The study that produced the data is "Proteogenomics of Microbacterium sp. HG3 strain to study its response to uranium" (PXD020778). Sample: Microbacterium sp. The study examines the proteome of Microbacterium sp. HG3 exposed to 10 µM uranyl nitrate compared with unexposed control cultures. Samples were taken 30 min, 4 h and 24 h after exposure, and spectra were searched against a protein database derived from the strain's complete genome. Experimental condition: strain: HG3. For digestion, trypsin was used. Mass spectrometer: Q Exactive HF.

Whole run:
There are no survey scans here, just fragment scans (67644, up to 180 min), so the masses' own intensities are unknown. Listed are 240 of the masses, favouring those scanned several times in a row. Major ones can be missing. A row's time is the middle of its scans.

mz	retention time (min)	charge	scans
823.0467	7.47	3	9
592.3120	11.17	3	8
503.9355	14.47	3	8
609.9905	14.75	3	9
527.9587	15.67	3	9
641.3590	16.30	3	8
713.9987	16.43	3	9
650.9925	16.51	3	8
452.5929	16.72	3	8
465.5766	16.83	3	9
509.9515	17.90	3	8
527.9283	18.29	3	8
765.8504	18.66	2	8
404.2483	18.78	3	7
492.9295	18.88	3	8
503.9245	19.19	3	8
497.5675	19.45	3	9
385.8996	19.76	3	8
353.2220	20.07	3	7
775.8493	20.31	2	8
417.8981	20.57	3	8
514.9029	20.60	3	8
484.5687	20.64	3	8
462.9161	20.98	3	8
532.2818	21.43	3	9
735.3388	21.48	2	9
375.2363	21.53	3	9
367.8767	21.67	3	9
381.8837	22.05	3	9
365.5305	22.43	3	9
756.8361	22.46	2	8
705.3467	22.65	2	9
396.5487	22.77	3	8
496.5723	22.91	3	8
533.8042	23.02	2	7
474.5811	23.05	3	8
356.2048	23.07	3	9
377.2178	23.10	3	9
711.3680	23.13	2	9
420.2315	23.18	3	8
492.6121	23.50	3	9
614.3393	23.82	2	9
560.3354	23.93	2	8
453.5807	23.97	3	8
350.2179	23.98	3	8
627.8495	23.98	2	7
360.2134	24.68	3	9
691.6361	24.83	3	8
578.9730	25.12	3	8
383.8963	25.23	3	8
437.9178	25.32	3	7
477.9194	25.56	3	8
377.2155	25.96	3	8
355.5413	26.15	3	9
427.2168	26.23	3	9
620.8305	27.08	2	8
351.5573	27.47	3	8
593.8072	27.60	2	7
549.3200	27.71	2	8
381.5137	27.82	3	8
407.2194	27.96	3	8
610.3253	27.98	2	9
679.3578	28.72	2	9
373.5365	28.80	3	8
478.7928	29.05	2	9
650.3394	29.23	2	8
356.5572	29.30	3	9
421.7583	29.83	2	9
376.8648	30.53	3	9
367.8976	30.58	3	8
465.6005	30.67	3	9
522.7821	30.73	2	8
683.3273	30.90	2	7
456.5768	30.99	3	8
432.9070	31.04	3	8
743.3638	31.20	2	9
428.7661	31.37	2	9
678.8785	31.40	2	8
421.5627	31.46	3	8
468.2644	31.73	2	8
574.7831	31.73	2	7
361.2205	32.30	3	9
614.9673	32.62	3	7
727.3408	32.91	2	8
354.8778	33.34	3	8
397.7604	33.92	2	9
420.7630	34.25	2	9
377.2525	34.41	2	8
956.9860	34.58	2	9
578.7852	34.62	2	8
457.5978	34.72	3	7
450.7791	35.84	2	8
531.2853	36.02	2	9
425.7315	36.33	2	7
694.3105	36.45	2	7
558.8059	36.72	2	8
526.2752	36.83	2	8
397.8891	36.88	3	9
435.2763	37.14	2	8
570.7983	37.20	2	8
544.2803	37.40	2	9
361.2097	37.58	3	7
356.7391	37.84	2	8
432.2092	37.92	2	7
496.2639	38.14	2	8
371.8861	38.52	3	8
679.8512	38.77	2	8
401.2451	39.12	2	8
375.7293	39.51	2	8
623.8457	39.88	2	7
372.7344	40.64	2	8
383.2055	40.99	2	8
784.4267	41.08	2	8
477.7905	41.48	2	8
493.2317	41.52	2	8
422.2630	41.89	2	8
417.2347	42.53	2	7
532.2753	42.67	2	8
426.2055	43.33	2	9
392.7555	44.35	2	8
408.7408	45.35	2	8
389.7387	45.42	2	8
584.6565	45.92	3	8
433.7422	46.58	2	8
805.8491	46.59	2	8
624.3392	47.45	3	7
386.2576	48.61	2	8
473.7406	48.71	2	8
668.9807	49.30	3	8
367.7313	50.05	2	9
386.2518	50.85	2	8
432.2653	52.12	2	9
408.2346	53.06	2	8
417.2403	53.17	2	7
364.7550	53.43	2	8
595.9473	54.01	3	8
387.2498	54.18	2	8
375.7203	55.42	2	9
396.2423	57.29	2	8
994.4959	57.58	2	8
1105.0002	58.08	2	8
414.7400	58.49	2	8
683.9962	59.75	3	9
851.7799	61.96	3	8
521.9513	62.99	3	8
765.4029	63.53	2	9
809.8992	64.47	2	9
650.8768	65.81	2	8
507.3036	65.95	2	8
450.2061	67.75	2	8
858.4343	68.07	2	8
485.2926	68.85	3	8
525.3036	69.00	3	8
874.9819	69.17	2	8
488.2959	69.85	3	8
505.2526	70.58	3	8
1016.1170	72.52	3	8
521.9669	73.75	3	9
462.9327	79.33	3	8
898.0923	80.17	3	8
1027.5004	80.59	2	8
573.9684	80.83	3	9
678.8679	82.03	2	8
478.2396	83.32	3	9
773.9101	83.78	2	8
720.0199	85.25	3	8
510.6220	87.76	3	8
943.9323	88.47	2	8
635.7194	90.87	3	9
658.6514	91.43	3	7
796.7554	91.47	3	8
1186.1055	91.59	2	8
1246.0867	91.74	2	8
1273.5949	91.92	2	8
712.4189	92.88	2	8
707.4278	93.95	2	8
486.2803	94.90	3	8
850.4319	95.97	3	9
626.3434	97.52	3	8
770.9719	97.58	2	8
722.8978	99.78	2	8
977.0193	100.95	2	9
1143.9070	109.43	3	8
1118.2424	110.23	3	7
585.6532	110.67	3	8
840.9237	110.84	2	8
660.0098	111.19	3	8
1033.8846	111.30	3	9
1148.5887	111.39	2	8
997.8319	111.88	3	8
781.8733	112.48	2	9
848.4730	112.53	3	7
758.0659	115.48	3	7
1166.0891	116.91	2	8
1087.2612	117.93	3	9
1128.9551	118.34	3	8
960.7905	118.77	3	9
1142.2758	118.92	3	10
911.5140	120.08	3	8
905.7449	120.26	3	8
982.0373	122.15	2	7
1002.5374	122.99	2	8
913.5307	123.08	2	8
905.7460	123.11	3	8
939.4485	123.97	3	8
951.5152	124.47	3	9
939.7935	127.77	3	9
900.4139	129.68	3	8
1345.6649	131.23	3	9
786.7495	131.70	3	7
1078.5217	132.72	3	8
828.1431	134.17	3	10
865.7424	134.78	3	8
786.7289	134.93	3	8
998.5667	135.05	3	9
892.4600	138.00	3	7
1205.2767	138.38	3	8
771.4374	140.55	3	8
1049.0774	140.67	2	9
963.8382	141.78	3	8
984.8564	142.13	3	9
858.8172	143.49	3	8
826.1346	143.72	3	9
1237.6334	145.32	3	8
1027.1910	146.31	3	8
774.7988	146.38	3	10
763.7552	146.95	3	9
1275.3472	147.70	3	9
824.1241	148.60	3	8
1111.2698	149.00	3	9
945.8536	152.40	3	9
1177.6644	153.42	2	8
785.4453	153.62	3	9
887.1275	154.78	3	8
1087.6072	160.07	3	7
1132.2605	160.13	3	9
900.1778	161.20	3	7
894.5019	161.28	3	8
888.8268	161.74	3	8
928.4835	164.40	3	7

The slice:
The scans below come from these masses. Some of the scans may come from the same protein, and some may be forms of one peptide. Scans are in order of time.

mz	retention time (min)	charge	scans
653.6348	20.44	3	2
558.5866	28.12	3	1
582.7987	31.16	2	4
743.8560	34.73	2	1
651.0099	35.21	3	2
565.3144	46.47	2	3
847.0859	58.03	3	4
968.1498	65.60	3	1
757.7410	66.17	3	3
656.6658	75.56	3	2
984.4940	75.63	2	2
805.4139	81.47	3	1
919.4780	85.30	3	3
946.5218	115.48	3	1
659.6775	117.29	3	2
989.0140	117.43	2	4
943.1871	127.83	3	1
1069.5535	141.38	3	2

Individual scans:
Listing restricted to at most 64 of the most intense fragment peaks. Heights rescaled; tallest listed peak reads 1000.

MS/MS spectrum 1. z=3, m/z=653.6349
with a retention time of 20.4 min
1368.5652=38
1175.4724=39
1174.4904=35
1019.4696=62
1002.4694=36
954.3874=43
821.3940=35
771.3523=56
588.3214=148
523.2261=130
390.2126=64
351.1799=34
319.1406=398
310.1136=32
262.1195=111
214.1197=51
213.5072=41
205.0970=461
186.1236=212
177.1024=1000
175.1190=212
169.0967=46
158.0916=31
Ranking:
1. GFNVGGVHGDMGQDQRER, probability 90%
Annotated peaks:
1368.5652=38 unknown
1175.4724=39 unknown
1174.4904=35 y10-17
1019.4696=62 y8
1002.4694=36 unknown
954.3874=43 unknown
821.3940=35 unknown
771.3523=56 y14^2+
588.3214=148 y4
523.2261=130 unknown
390.2126=64 unknown
351.1799=34 GGVH internal
319.1406=398 b3
310.1136=32 HGD internal
262.1195=111 FN internal
214.1197=51 NV internal
213.5072=41 unknown
205.0970=461 b2
186.1236=212 NV-28 internal
177.1024=1000 a2
175.1190=212 y1
169.0967=46 unknown
158.0916=31 y1-17

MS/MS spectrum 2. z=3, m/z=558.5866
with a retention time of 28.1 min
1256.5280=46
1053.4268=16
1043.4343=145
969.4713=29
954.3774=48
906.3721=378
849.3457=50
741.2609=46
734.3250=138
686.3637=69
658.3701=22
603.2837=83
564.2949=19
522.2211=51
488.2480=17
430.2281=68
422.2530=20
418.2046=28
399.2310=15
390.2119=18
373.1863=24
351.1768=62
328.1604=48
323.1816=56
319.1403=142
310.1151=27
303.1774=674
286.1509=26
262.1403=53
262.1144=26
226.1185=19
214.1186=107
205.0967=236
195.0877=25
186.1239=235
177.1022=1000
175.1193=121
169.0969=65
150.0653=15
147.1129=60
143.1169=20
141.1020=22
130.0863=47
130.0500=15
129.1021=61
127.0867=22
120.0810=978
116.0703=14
Relative to scan 1, the neutral mass is about 285.14 Da lighter. Shared peaks include that scan's b2, b3 and y1. Moved by the same mass: that scan's y4 to 303.1774 (y2 here), y8 to 734.3250 (y6 here).
Ranking:
1. GFNVGGVHGDMGQDQR, probability 99%
Annotated peaks:
1256.5280=46 unknown
1053.4268=16 unknown
1043.4343=145 y9
969.4713=29 unknown
954.3774=48 unknown
906.3721=378 y8
849.3457=50 y7
741.2609=46 unknown
734.3250=138 y6
686.3637=69 unknown
658.3701=22 unknown
603.2837=83 y5
564.2949=19 unknown
522.2211=51 y9^2+
488.2480=17 unknown
430.2281=68 unknown
422.2530=20 unknown
418.2046=28 b4
399.2310=15 unknown
390.2119=18 a4
373.1863=24 unknown
351.1768=62 GGVH internal
328.1604=48 NVGG internal
323.1816=56 unknown
319.1403=142 b3
310.1151=27 HGD internal
303.1774=674 y2
286.1509=26 y2-17
262.1403=53 unknown
262.1144=26 unknown
226.1185=19 unknown
214.1186=107 NV internal
205.0967=236 b2
195.0877=25 HG internal
186.1239=235 NV-28 internal
177.1022=1000 a2
175.1193=121 y1
169.0969=65 unknown
150.0653=15 unknown
147.1129=60 unknown
143.1169=20 unknown
141.1020=22 unknown
130.0863=47 unknown
130.0500=15 unknown
129.1021=61 unknown
127.0867=22 unknown
120.0810=978 Imm-F
116.0703=14 unknown

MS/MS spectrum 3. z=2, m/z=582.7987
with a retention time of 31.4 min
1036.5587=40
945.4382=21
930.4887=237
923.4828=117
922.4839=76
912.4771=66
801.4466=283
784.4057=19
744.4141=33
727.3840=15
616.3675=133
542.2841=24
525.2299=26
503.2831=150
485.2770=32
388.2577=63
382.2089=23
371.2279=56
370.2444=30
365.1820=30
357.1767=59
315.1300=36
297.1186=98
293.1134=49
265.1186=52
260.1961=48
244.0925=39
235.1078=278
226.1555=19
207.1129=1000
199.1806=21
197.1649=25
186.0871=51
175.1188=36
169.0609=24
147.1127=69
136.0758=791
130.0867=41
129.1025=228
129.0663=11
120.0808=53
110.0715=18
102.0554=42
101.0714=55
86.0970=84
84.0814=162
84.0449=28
Ranking:
1. AYEGQIDQLK, probability 99%
Annotated peaks:
1036.5587=40 unknown
945.4382=21 unknown
930.4887=237 y8
923.4828=117 unknown
922.4839=76 unknown
912.4771=66 y8-18
801.4466=283 y7
784.4057=19 unknown
744.4141=33 unknown
727.3840=15 unknown
616.3675=133 y5
542.2841=24 unknown
525.2299=26 unknown
503.2831=150 y4
485.2770=32 y4-18
388.2577=63 y3
382.2089=23 unknown
371.2279=56 y3-17
370.2444=30 y3-18
365.1820=30 unknown
357.1767=59 QID internal
315.1300=36 EGQ internal
297.1186=98 EGQ-18 internal
293.1134=49 YE internal
265.1186=52 YE-28 internal
260.1961=48 y2
244.0925=39 DQ internal
235.1078=278 b2
226.1555=19 unknown
207.1129=1000 a2
199.1806=21 unknown
197.1649=25 unknown
186.0871=51 GQ internal
175.1188=36 unknown
169.0609=24 unknown
147.1127=69 y1
136.0758=791 Imm-Y
130.0867=41 y1-17
129.1025=228 y1-18
129.0663=11 unknown
120.0808=53 unknown
110.0715=18 unknown
102.0554=42 Imm-E
101.0714=55 Imm-Q
86.0970=84 Imm-L/I
84.0814=162 Imm-K-17
84.0449=28 Imm-E-18

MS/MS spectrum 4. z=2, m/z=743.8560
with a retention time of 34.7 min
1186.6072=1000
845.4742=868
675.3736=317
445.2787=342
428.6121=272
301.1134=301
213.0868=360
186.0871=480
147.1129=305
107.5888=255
Ranking:
1. ANDPDEGLTQ[Deamidated]ANIK, probability 85%
Annotated peaks:
1186.6072=1000 y11
845.4742=868 y8
675.3736=317 y6
445.2787=342 y4
428.6121=272 unknown
301.1134=301 b3
213.0868=360 DP internal
186.0871=480 b2
147.1129=305 y1
107.5888=255 unknown

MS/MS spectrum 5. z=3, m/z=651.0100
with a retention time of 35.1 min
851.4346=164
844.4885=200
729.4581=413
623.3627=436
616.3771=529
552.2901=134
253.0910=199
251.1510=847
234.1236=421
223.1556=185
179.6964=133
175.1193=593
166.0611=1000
Ranking:
1. IHDEVRGYHDISAIVAR, probability 90%
Annotated peaks:
851.4346=164 unknown
844.4885=200 y8
729.4581=413 y7
623.3627=436 unknown
616.3771=529 y6
552.2901=134 unknown
253.0910=199 HD internal
251.1510=847 b2
234.1236=421 unknown
223.1556=185 a2
179.6964=133 unknown
175.1193=593 y1
166.0611=1000 unknown

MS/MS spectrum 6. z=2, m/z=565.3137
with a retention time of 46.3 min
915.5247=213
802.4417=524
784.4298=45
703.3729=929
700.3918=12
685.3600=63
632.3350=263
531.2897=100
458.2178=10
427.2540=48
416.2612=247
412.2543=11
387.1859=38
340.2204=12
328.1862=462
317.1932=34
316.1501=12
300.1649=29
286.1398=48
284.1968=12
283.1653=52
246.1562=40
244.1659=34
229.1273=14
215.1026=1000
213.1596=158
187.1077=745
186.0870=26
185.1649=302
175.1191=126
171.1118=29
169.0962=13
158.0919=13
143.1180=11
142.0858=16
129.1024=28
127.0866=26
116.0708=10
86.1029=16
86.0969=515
Ranking:
1. DVLVATDVAAR, probability 99%
Annotated peaks:
915.5247=213 y9
802.4417=524 y8
784.4298=45 y8-18
703.3729=929 y7
700.3918=12 unknown
685.3600=63 y7-18
632.3350=263 y6
531.2897=100 y5
458.2178=10 unknown
427.2540=48 b4
416.2612=247 y4
412.2543=11 unknown
387.1859=38 VATD internal
340.2204=12 unknown
328.1862=462 b3
317.1932=34 y3
316.1501=12 TDV internal
300.1649=29 y3-17
286.1398=48 DVA internal
284.1968=12 LVA internal
283.1653=52 unknown
246.1562=40 y2
244.1659=34 unknown
229.1273=14 y2-17
215.1026=1000 b2
213.1596=158 VL internal
187.1077=745 a2
186.0870=26 unknown
185.1649=302 VL-28 internal
175.1191=126 y1
171.1118=29 VA internal
169.0962=13 unknown
158.0919=13 y1-17
143.1180=11 VA-28 internal
142.0858=16 unknown
129.1024=28 unknown
127.0866=26 unknown
116.0708=10 unknown
86.1029=16 unknown
86.0969=515 Imm-L/I

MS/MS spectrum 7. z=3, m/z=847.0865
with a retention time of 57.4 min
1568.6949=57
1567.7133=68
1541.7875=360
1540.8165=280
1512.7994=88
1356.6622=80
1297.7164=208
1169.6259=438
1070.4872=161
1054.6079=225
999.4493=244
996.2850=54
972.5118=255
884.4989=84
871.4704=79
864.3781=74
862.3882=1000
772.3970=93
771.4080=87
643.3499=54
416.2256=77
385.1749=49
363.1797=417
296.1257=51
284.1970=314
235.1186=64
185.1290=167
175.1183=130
Ranking:
1. SRGELTQVTPSEALAHPTWDMGR, probability 90%
Annotated peaks:
1568.6949=57 unknown
1567.7133=68 y14
1541.7875=360 unknown
1540.8165=280 b15
1512.7994=88 a15
1356.6622=80 b13
1297.7164=208 unknown
1169.6259=438 unknown
1070.4872=161 y9
1054.6079=225 unknown
999.4493=244 y8
996.2850=54 unknown
972.5118=255 b9
884.4989=84 unknown
871.4704=79 b8
864.3781=74 unknown
862.3882=1000 y7
772.3970=93 b7
771.4080=87 unknown
643.3499=54 unknown
416.2256=77 unknown
385.1749=49 PSEA internal
363.1797=417 y3
296.1257=51 unknown
284.1970=314 unknown
235.1186=64 HP internal
185.1290=167 unknown
175.1183=130 y1
Looks chimeric with: IAVLKDGLLQQVGSPR [z=2] - b2 185.1290, b3 284.1970, y4 416.2256, y6 643.3499, y7 771.4080, y8 884.4989, y10 1054.6079, y11 1169.6259, y12 1297.7164

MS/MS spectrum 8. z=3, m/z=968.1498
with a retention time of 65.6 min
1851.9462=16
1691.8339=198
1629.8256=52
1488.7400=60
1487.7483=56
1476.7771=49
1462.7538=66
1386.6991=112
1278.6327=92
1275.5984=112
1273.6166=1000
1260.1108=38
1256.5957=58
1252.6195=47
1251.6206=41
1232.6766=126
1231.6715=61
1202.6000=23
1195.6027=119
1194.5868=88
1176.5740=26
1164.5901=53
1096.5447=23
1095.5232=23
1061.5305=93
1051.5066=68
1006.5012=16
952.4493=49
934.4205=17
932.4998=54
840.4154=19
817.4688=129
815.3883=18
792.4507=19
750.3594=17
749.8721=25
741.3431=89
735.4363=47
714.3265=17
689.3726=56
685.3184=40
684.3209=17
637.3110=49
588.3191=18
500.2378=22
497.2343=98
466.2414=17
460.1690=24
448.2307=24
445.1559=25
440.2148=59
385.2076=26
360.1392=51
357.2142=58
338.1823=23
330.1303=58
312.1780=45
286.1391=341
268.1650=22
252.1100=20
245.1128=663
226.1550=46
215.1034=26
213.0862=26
Ranking:
1. GIDVDDVTHVINHTIPDEDKTYLHR, probability 99%
Annotated peaks:
1851.9462=16 y15
1691.8339=198 unknown
1629.8256=52 b15
1488.7400=60 y12 iso1
1487.7483=56 y12
1476.7771=49 unknown
1462.7538=66 unknown
1386.6991=112 y11
1278.6327=92 b12
1275.5984=112 unknown
1273.6166=1000 y10
1260.1108=38 unknown
1256.5957=58 y10-17
1252.6195=47 unknown
1251.6206=41 unknown
1232.6766=126 unknown
1231.6715=61 unknown
1202.6000=23 unknown
1195.6027=119 unknown
1194.5868=88 unknown
1176.5740=26 y9
1164.5901=53 b11
1096.5447=23 unknown
1095.5232=23 unknown
1061.5305=93 y8
1051.5066=68 b10
1006.5012=16 unknown
952.4493=49 b9
934.4205=17 b9-18
932.4998=54 y7
840.4154=19 unknown
817.4688=129 y6
815.3883=18 b8
792.4507=19 unknown
750.3594=17 b14-17^2+
749.8721=25 b14-18^2+
741.3431=89 unknown
735.4363=47 unknown
714.3265=17 b7
689.3726=56 y5
685.3184=40 unknown
684.3209=17 unknown
637.3110=49 y10^2+
588.3191=18 y4
500.2378=22 b5
497.2343=98 unknown
466.2414=17 INHT internal
460.1690=24 unknown
448.2307=24 unknown
445.1559=25 DVDD internal
440.2148=59 unknown
385.2076=26 b4
360.1392=51 unknown
357.2142=58 a4
338.1823=23 VTH internal
330.1303=58 DVD internal
312.1780=45 y2
286.1391=341 b3
268.1650=22 unknown
252.1100=20 NH internal
245.1128=663 unknown
226.1550=46 unknown
215.1034=26 DV internal
213.0862=26 PD internal
Looks chimeric with: TGADDPKPLEAVGPLGGDPE [z=2] - y2 245.1128, y3 360.1392, b5 460.1690, y7 684.3209, b7 685.3184, y8 741.3431, y9 840.4154, b13 1251.6206

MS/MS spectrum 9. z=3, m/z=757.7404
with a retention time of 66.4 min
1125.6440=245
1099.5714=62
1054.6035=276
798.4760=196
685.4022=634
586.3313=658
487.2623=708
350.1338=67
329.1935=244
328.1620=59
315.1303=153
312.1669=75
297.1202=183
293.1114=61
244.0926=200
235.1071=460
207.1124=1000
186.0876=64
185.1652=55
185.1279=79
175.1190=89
Ranking:
1. AYEGQIDQLKAGAQIVVGTPGR, probability 90%
Annotated peaks:
1125.6440=245 y12
1099.5714=62 unknown
1054.6035=276 y11
798.4760=196 y8
685.4022=634 y7
586.3313=658 y6
487.2623=708 y5
350.1338=67 YEG internal
329.1935=244 y3
328.1620=59 AGAQ internal
315.1303=153 EGQ internal
312.1669=75 y3-17
297.1202=183 EGQ-18 internal
293.1114=61 YE internal
244.0926=200 DQ internal
235.1071=460 b2
207.1124=1000 a2
186.0876=64 GQ internal
185.1652=55 unknown
185.1279=79 unknown
175.1190=89 y1

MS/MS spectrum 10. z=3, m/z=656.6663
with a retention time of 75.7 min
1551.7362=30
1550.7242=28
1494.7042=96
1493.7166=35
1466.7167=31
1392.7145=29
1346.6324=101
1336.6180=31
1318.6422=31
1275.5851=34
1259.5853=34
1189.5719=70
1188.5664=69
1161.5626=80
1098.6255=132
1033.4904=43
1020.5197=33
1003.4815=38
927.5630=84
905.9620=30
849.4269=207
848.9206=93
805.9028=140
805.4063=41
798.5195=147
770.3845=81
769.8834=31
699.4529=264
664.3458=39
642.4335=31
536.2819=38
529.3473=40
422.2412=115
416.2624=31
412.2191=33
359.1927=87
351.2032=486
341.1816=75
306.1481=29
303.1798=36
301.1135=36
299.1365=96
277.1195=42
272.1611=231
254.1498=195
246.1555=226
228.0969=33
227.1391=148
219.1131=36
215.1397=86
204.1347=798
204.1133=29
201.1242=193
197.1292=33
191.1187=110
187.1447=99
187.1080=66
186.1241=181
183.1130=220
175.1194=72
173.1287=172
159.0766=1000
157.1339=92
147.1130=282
Ranking:
1. SALSAFEELRAEQNAFGK, probability 99%
Annotated peaks:
1551.7362=30 unknown
1550.7242=28 unknown
1494.7042=96 unknown
1493.7166=35 unknown
1466.7167=31 unknown
1392.7145=29 unknown
1346.6324=101 unknown
1336.6180=31 unknown
1318.6422=31 unknown
1275.5851=34 unknown
1259.5853=34 unknown
1189.5719=70 unknown
1188.5664=69 unknown
1161.5626=80 unknown
1098.6255=132 unknown
1033.4904=43 unknown
1020.5197=33 y9
1003.4815=38 unknown
927.5630=84 unknown
905.9620=30 unknown
849.4269=207 unknown
848.9206=93 y15^2+
805.9028=140 unknown
805.4063=41 y14^2+
798.5195=147 unknown
770.3845=81 unknown
769.8834=31 y13^2+
699.4529=264 unknown
664.3458=39 y6
642.4335=31 unknown
536.2819=38 y5
529.3473=40 unknown
422.2412=115 y4
416.2624=31 unknown
412.2191=33 b5-18
359.1927=87 b4
351.2032=486 y3
341.1816=75 b4-18
306.1481=29 SAF internal
303.1798=36 unknown
301.1135=36 unknown
299.1365=96 unknown
277.1195=42 FE internal
272.1611=231 b3
254.1498=195 b3-18
246.1555=226 unknown
228.0969=33 unknown
227.1391=148 unknown
219.1131=36 AF internal
215.1397=86 unknown
204.1347=798 y2
204.1133=29 unknown
201.1242=193 LS internal
197.1292=33 unknown
191.1187=110 AF-28 internal
187.1447=99 unknown
187.1080=66 y2-17
186.1241=181 y2-18
183.1130=220 LS-18 internal
175.1194=72 unknown
173.1287=172 LS-28 internal
159.0766=1000 b2
157.1339=92 unknown
147.1130=282 y1
Looks chimeric with: LTGNEVGLLLGAR [z=2] - y1 175.1194, b2 215.1397, y2 246.1555, y3 303.1798, y4 416.2624, y5 529.3473, y6 642.4335, y7 699.4529, y8 798.5195, y9 927.5630, y11 1098.6255

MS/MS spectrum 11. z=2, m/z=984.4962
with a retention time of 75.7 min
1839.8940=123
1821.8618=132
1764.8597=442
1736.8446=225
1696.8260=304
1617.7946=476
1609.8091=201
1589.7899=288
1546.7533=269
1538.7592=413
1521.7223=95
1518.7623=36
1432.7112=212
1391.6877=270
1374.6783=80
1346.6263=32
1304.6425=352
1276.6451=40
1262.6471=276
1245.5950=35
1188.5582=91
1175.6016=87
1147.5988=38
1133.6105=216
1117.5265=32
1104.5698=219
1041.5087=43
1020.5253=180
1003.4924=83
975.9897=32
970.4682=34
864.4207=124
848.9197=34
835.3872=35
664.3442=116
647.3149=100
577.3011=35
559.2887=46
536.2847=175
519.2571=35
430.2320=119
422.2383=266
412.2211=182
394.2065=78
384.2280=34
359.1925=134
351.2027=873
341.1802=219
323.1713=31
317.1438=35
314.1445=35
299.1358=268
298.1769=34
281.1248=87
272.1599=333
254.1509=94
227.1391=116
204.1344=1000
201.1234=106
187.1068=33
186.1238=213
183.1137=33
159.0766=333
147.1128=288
The same neutral mass as scan 10, in a different charge state and at about the same time. The peaks in common include that scan's y1, y2, y3, y4, y5, y6, y9 and y15^2+.
Ranking:
1. SALSAFEELRAEQNAFGK, probability 99%
Annotated peaks:
1839.8940=123 unknown
1821.8618=132 b17
1764.8597=442 b16
1736.8446=225 unknown
1696.8260=304 y15
1617.7946=476 b15
1609.8091=201 y14
1589.7899=288 a15
1546.7533=269 b14
1538.7592=413 y13
1521.7223=95 y13-17
1518.7623=36 a14
1432.7112=212 b13
1391.6877=270 y12
1374.6783=80 y12-17
1346.6263=32 unknown
1304.6425=352 b12
1276.6451=40 unknown
1262.6471=276 y11
1245.5950=35 unknown
1188.5582=91 unknown
1175.6016=87 b11
1147.5988=38 unknown
1133.6105=216 y10
1117.5265=32 unknown
1104.5698=219 b10
1041.5087=43 unknown
1020.5253=180 y9
1003.4924=83 y9-17
975.9897=32 p-17^2+
970.4682=34 unknown
864.4207=124 y8
848.9197=34 y15^2+
835.3872=35 b8
664.3442=116 y6
647.3149=100 y6-17
577.3011=35 b6
559.2887=46 b6-18
536.2847=175 y5
519.2571=35 y5-17
430.2320=119 b5
422.2383=266 y4
412.2211=182 b5-18
394.2065=78 unknown
384.2280=34 unknown
359.1925=134 b4
351.2027=873 y3
341.1802=219 b4-18
323.1713=31 unknown
317.1438=35 unknown
314.1445=35 QNA internal
299.1358=268 unknown
298.1769=34 unknown
281.1248=87 unknown
272.1599=333 b3
254.1509=94 b3-18
227.1391=116 unknown
204.1344=1000 y2
201.1234=106 LS internal
187.1068=33 y2-17
186.1238=213 y2-18
183.1137=33 LS-18 internal
159.0766=333 b2
147.1128=288 y1

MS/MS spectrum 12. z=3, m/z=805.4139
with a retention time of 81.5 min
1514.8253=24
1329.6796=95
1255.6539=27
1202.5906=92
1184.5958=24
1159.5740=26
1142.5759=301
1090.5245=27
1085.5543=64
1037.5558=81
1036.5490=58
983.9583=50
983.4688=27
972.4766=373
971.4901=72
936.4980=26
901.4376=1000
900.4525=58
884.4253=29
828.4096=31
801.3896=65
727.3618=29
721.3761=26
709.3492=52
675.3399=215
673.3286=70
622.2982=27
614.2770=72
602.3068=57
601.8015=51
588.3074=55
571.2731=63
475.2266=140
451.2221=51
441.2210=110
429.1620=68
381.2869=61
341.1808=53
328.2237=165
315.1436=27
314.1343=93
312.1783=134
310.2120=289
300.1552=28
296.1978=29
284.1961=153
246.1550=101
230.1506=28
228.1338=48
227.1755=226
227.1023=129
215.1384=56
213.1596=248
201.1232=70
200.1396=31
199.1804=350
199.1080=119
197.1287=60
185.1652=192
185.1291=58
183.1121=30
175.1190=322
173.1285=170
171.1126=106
Ranking:
1. TKADAWQVASTLGIAPESLGQDR, probability 99%
Annotated peaks:
1514.8253=24 unknown
1329.6796=95 b13
1255.6539=27 y12
1202.5906=92 unknown
1184.5958=24 unknown
1159.5740=26 b11
1142.5759=301 y11
1090.5245=27 unknown
1085.5543=64 y10
1037.5558=81 unknown
1036.5490=58 unknown
983.9583=50 unknown
983.4688=27 unknown
972.4766=373 y9
971.4901=72 b9
936.4980=26 unknown
901.4376=1000 y8
900.4525=58 b8
884.4253=29 y8-17
828.4096=31 unknown
801.3896=65 b7
727.3618=29 unknown
721.3761=26 unknown
709.3492=52 unknown
675.3399=215 y6
673.3286=70 b6
622.2982=27 unknown
614.2770=72 unknown
602.3068=57 unknown
601.8015=51 unknown
588.3074=55 y5
571.2731=63 y5-17
475.2266=140 y4
451.2221=51 y8^2+
441.2210=110 unknown
429.1620=68 unknown
381.2869=61 unknown
341.1808=53 unknown
328.2237=165 unknown
315.1436=27 WQ internal
314.1343=93 PES internal
312.1783=134 unknown
310.2120=289 unknown
300.1552=28 unknown
296.1978=29 unknown
284.1961=153 LGI internal
246.1550=101 unknown
230.1506=28 b2
228.1338=48 QV internal
227.1755=226 unknown
227.1023=129 PE internal
215.1384=56 TL internal
213.1596=248 unknown
201.1232=70 SL internal
200.1396=31 KA internal
199.1804=350 unknown
199.1080=119 PE-28 internal
197.1287=60 TL-18 internal
185.1652=192 unknown
185.1291=58 IA internal
183.1121=30 SL-18 internal
175.1190=322 y1
173.1285=170 SL-28 internal
171.1126=106 VA internal

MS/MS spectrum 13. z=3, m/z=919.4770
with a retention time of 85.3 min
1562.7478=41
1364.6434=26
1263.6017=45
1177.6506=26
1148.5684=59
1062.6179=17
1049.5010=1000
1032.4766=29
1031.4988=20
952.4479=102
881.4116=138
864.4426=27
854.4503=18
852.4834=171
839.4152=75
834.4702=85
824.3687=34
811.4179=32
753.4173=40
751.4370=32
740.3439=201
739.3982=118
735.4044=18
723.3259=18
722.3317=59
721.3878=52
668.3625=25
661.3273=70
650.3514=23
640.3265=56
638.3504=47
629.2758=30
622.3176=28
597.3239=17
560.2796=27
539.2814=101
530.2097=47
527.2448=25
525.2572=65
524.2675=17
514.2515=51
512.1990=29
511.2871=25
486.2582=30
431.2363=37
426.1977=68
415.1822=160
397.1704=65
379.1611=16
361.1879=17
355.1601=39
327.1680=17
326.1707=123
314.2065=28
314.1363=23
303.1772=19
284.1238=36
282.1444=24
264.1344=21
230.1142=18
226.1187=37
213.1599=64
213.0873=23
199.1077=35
Ranking:
1. ETIAEPIAGTVAPTRVTPQEFSATNR, probability 35%
Annotated peaks:
1562.7478=41 unknown
1364.6434=26 unknown
1263.6017=45 unknown
1177.6506=26 unknown
1148.5684=59 unknown
1062.6179=17 unknown
1049.5010=1000 y9
1032.4766=29 y9-17
1031.4988=20 y9-18
952.4479=102 y8
881.4116=138 unknown
864.4426=27 b9-18
854.4503=18 unknown
852.4834=171 unknown
839.4152=75 unknown
834.4702=85 unknown
824.3687=34 unknown
811.4179=32 unknown
753.4173=40 unknown
751.4370=32 unknown
740.3439=201 unknown
739.3982=118 unknown
735.4044=18 unknown
723.3259=18 unknown
722.3317=59 unknown
721.3878=52 unknown
668.3625=25 unknown
661.3273=70 unknown
650.3514=23 unknown
640.3265=56 unknown
638.3504=47 unknown
629.2758=30 unknown
622.3176=28 unknown
597.3239=17 unknown
560.2796=27 unknown
539.2814=101 unknown
530.2097=47 unknown
527.2448=25 unknown
525.2572=65 y9^2+
524.2675=17 unknown
514.2515=51 unknown
512.1990=29 unknown
511.2871=25 unknown
486.2582=30 unknown
431.2363=37 unknown
426.1977=68 unknown
415.1822=160 unknown
397.1704=65 unknown
379.1611=16 unknown
361.1879=17 unknown
355.1601=39 PQE internal
327.1680=17 TPQ internal
326.1707=123 b3-18
314.2065=28 unknown
314.1363=23 unknown
303.1772=19 unknown
284.1238=36 unknown
282.1444=24 unknown
264.1344=21 unknown
230.1142=18 AGT internal
226.1187=37 unknown
213.1599=64 unknown
213.0873=23 b2-18
199.1077=35 unknown

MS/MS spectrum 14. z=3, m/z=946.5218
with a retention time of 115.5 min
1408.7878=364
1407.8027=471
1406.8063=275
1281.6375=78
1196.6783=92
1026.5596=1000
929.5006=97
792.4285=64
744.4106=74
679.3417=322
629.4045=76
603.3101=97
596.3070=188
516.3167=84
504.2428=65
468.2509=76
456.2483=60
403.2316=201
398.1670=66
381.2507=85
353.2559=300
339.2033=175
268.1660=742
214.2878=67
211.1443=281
Ranking:
1. GITEAFPIQEQTIPLGLPGQDIIGQAK via the M+3 peak, probability 90%
Annotated peaks:
1408.7878=364 unknown
1407.8027=471 y14 iso1
1406.8063=275 y14
1281.6375=78 unknown
1196.6783=92 y12
1026.5596=1000 y10
929.5006=97 y9
792.4285=64 unknown
744.4106=74 y7
679.3417=322 unknown
629.4045=76 y6
603.3101=97 unknown
596.3070=188 PIQEQ internal
516.3167=84 y5
504.2428=65 unknown
468.2509=76 PIQE internal
456.2483=60 y9-18^2+
403.2316=201 y4
398.1670=66 PGQD internal
381.2507=85 IPLG internal
353.2559=300 unknown
339.2033=175 PIQ internal
268.1660=742 PLG internal
214.2878=67 unknown
211.1443=281 unknown

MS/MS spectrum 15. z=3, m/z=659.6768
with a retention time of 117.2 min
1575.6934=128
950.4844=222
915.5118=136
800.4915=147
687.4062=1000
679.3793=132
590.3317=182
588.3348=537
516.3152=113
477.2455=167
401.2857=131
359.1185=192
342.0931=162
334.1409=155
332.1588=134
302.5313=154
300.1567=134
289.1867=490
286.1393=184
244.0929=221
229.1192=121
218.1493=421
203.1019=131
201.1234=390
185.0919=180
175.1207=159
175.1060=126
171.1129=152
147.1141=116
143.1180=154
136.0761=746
Ranking:
1. TTFADLGIDQDIVDALAAK, probability 90%
Annotated peaks:
1575.6934=128 unknown
950.4844=222 unknown
915.5118=136 y9
800.4915=147 y8
687.4062=1000 y7
679.3793=132 unknown
590.3317=182 unknown
588.3348=537 y6
516.3152=113 unknown
477.2455=167 unknown
401.2857=131 unknown
359.1185=192 DQD internal
342.0931=162 unknown
334.1409=155 FAD internal
332.1588=134 b3-18
302.5313=154 unknown
300.1567=134 ADL internal
289.1867=490 y3
286.1393=184 DLG internal
244.0929=221 DQ internal
229.1192=121 DL internal
218.1493=421 y2
203.1019=131 b2
201.1234=390 y2-17
185.0919=180 b2-18
175.1207=159 unknown
175.1060=126 a2
171.1129=152 LG internal
147.1141=116 y1
143.1180=154 LG-28 internal
136.0761=746 unknown

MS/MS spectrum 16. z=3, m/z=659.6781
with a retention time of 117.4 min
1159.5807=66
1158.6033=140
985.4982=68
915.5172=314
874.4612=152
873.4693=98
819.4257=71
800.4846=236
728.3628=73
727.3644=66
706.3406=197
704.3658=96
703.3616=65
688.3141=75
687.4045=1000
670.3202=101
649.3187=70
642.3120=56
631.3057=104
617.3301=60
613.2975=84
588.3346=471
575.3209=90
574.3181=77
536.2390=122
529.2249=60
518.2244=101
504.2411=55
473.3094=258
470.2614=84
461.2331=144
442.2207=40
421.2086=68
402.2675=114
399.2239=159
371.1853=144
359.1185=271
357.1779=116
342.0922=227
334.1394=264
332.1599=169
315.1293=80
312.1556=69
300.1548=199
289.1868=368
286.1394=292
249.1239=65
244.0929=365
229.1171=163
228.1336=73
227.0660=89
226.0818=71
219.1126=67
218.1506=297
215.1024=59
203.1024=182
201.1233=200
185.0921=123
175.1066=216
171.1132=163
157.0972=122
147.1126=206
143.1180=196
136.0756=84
Same precursor as scan 15 and at about the same time. Recurring here: that scan's b2, y1, y2, y3, y6, y7, y8 and y9.
Ranking:
1. TTFADLGIDQDIVDALAAK, probability 99%
Annotated peaks:
1159.5807=66 unknown
1158.6033=140 y11
985.4982=68 unknown
915.5172=314 y9
874.4612=152 unknown
873.4693=98 unknown
819.4257=71 b8
800.4846=236 y8
728.3628=73 unknown
727.3644=66 unknown
706.3406=197 b7
704.3658=96 unknown
703.3616=65 unknown
688.3141=75 unknown
687.4045=1000 y7
670.3202=101 unknown
649.3187=70 b6
642.3120=56 unknown
631.3057=104 b6-18
617.3301=60 unknown
613.2975=84 unknown
588.3346=471 y6
575.3209=90 unknown
574.3181=77 unknown
536.2390=122 b5
529.2249=60 unknown
518.2244=101 b5-18
504.2411=55 unknown
473.3094=258 y5
470.2614=84 unknown
461.2331=144 unknown
442.2207=40 unknown
421.2086=68 b4
402.2675=114 y4
399.2239=159 DLGI internal
371.1853=144 unknown
359.1185=271 DQD internal
357.1779=116 IDQ internal
342.0922=227 unknown
334.1394=264 FAD internal
332.1599=169 b3-18
315.1293=80 unknown
312.1556=69 unknown
300.1548=199 ADL internal
289.1868=368 y3
286.1394=292 DLG internal
249.1239=65 TF internal
244.0929=365 DQ internal
229.1171=163 DL internal
228.1336=73 unknown
227.0660=89 unknown
226.0818=71 unknown
219.1126=67 FA internal
218.1506=297 y2
215.1024=59 VD internal
203.1024=182 b2
201.1233=200 y2-17
185.0921=123 b2-18
175.1066=216 a2
171.1132=163 LG internal
157.0972=122 unknown
147.1126=206 y1
143.1180=196 LG-28 internal
136.0756=84 unknown
Looks chimeric with: VGAADLAEFVQGLEIGDAAK [z=3] - b2 157.0972, b3 228.1336, y5 461.2331, y6 574.3181, y7 703.3616, b8 727.3644, y9 873.4693

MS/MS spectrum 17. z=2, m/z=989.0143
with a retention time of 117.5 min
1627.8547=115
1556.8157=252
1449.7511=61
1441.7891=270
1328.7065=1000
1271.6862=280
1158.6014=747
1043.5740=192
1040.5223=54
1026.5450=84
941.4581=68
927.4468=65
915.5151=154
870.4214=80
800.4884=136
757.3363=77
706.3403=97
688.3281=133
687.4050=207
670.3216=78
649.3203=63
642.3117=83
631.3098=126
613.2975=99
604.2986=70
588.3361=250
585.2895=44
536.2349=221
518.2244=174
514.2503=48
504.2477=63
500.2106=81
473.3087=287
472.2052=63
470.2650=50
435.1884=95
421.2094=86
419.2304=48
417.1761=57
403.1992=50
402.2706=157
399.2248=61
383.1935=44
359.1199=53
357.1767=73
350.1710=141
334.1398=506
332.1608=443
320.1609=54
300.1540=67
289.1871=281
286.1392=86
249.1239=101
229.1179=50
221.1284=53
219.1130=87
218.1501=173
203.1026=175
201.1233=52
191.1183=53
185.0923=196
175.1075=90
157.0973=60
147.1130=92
The same neutral mass as scan 16, at another charge and at about the same time. The peaks in common include that scan's y3, y4, y5, y6, y7, y8, y9 and y11.
Ranking:
1. TTFADLGIDQDIVDALAAK, probability 99%
Annotated peaks:
1627.8547=115 y16
1556.8157=252 y15
1449.7511=61 unknown
1441.7891=270 y14
1328.7065=1000 y13
1271.6862=280 y12
1158.6014=747 y11
1043.5740=192 y10
1040.5223=54 unknown
1026.5450=84 y10-17
941.4581=68 unknown
927.4468=65 unknown
915.5151=154 y9
870.4214=80 unknown
800.4884=136 y8
757.3363=77 unknown
706.3403=97 b7
688.3281=133 b7-18
687.4050=207 y7
670.3216=78 unknown
649.3203=63 b6
642.3117=83 unknown
631.3098=126 b6-18
613.2975=99 unknown
604.2986=70 unknown
588.3361=250 y6
585.2895=44 unknown
536.2349=221 b5
518.2244=174 b5-18
514.2503=48 unknown
504.2477=63 unknown
500.2106=81 unknown
473.3087=287 y5
472.2052=63 IDQD internal
470.2650=50 unknown
435.1884=95 TFAD internal
421.2094=86 b4
419.2304=48 unknown
417.1761=57 unknown
403.1992=50 b4-18
402.2706=157 y4
399.2248=61 DLGI internal
383.1935=44 unknown
359.1199=53 DQD internal
357.1767=73 IDQ internal
350.1710=141 b3
334.1398=506 FAD internal
332.1608=443 b3-18
320.1609=54 TFA internal
300.1540=67 ADL internal
289.1871=281 y3
286.1392=86 DLG internal
249.1239=101 TF internal
229.1179=50 DL internal
221.1284=53 TF-28 internal
219.1130=87 FA internal
218.1501=173 y2
203.1026=175 b2
201.1233=52 y2-17
191.1183=53 FA-28 internal
185.0923=196 b2-18
175.1075=90 a2
157.0973=60 unknown
147.1130=92 y1

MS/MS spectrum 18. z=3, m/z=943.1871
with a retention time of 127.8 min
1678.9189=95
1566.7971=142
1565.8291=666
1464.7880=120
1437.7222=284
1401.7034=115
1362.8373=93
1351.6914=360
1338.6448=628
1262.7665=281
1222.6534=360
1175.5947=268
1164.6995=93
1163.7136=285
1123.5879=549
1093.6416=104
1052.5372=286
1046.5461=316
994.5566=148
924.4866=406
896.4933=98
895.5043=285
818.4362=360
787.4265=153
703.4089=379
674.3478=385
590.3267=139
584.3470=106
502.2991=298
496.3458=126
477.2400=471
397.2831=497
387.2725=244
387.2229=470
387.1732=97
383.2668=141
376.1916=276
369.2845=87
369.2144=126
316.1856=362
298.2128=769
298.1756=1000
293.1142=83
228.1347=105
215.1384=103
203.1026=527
Ranking:
1. ALIVVPTRELAVQVYEDIDLLTSNR, probability 99%
Annotated peaks:
1678.9189=95 unknown
1566.7971=142 unknown
1565.8291=666 unknown
1464.7880=120 unknown
1437.7222=284 y12
1401.7034=115 unknown
1362.8373=93 unknown
1351.6914=360 unknown
1338.6448=628 y11
1262.7665=281 b12
1222.6534=360 unknown
1175.5947=268 y10
1164.6995=93 unknown
1163.7136=285 b11
1123.5879=549 unknown
1093.6416=104 unknown
1052.5372=286 unknown
1046.5461=316 y9
994.5566=148 unknown
924.4866=406 unknown
896.4933=98 unknown
895.5043=285 unknown
818.4362=360 y7
787.4265=153 unknown
703.4089=379 y6
674.3478=385 unknown
590.3267=139 y5
584.3470=106 unknown
502.2991=298 unknown
496.3458=126 b5
477.2400=471 y4
397.2831=497 b4
387.2725=244 unknown
387.2229=470 unknown
387.1732=97 unknown
383.2668=141 unknown
376.1916=276 y3
369.2845=87 a4
369.2144=126 unknown
316.1856=362 unknown
298.2128=769 b3
298.1756=1000 VPT internal
293.1142=83 unknown
228.1347=105 unknown
215.1384=103 unknown
203.1026=527 unknown
Looks chimeric with: TTIAMGEESTEITLEVAQHLGDDLVR [z=3] - b2 203.1026, b3 316.1856, b4 387.2229, y3 387.2725, y4 502.2991, y6 674.3478, y7 787.4265, y8 924.4866, y10 1123.5879, y11 1222.6534, y12 1351.6914, y13 1464.7880, y14 1565.8291, y15 1678.9189

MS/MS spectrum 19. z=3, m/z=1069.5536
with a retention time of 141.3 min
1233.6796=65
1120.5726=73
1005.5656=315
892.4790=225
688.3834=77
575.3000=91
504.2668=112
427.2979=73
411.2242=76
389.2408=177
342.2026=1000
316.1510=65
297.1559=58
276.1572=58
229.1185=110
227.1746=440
Ranking:
1. LLDLSNATEVVLDEADKM[Oxidation]LDLGFLADIEK, probability 90%
Annotated peaks:
1233.6796=65 y11
1120.5726=73 y10
1005.5656=315 y9
892.4790=225 y8
688.3834=77 y6
575.3000=91 y5
504.2668=112 y4
427.2979=73 unknown
411.2242=76 unknown
389.2408=177 y3
342.2026=1000 b3
316.1510=65 DLS internal
297.1559=58 unknown
276.1572=58 y2
229.1185=110 LD internal
227.1746=440 b2

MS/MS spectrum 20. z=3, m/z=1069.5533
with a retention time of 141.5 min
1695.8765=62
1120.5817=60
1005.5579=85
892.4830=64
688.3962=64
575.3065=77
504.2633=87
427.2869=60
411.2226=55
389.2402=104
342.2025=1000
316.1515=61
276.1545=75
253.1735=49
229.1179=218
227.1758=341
The same precursor as scan 19 and at about the same time. Recurring here: that scan's y2, y3, y4, y5, y6, y8, y9 and y10.
Ranking:
1. LLDLSNATEVVLDEADKM[Oxidation]LDLGFLADIEK, probability 90%
Annotated peaks:
1695.8765=62 unknown
1120.5817=60 y10
1005.5579=85 y9
892.4830=64 y8
688.3962=64 y6
575.3065=77 y5
504.2633=87 y4
427.2869=60 unknown
411.2226=55 unknown
389.2402=104 y3
342.2025=1000 b3
316.1515=61 DLS internal
276.1545=75 y2
253.1735=49 unknown
229.1179=218 LD internal
227.1758=341 b2

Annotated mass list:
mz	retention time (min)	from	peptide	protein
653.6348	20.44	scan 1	GFNVGGVHGDMGQDQRER	RNA helicase (A0AAD3X5I7)
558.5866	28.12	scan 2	GFNVGGVHGDMGQDQR	RNA helicase (A0AAD3X5I7)
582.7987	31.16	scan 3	AYEGQIDQLK	RNA helicase (A0AAD3X5I7)
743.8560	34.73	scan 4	ANDPDEGLTQ[Deamidated]ANIK	a variant or close relative of RNA helicase (A0AAD3X5I7)
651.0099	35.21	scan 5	IHDEVRGYHDISAIVAR	-
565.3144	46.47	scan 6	DVLVATDVAAR	RNA helicase (A0AAD3X5I7)
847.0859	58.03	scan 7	SRGELTQVTPSEALAHPTWDMGR	-
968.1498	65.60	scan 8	GIDVDDVTHVINHTIPDEDKTYLHR	RNA helicase (A0AAD3X5I7)
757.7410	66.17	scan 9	AYEGQIDQLKAGAQIVVGTPGR	RNA helicase (A0AAD3X5I7)
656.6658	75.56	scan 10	SALSAFEELRAEQNAFGK	-
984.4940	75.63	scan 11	SALSAFEELRAEQNAFGK	-
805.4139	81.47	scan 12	TKADAWQVASTLGIAPESLGQDR	-
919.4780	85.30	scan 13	ETIAEPIAGTVAPTRVTPQEFSATNR (only a guess)	-
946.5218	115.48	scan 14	GITEAFPIQEQTIPLGLPGQDIIGQAK via the M+3 peak	a variant or close relative of RNA helicase (A0AAD3X5I7)
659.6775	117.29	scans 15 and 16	TTFADLGIDQDIVDALAAK	RNA helicase (A0AAD3X5I7)
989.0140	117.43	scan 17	TTFADLGIDQDIVDALAAK	RNA helicase (A0AAD3X5I7)
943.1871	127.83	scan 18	ALIVVPTRELAVQVYEDIDLLTSNR	RNA helicase (A0AAD3X5I7)
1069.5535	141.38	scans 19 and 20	LLDLSNATEVVLDEADKM[Oxidation]LDLGFLADIEK	RNA helicase (A0AAD3X5I7)

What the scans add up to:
- Scans 1, 2, 3, 4, 6, 8, 9, 14, 15, 16, 17, 18, 19 and 20: 11 peptides of RNA helicase (F6W70_05590, A0AAD3X5I7, Microbacterium maritypicum) or of its close relatives.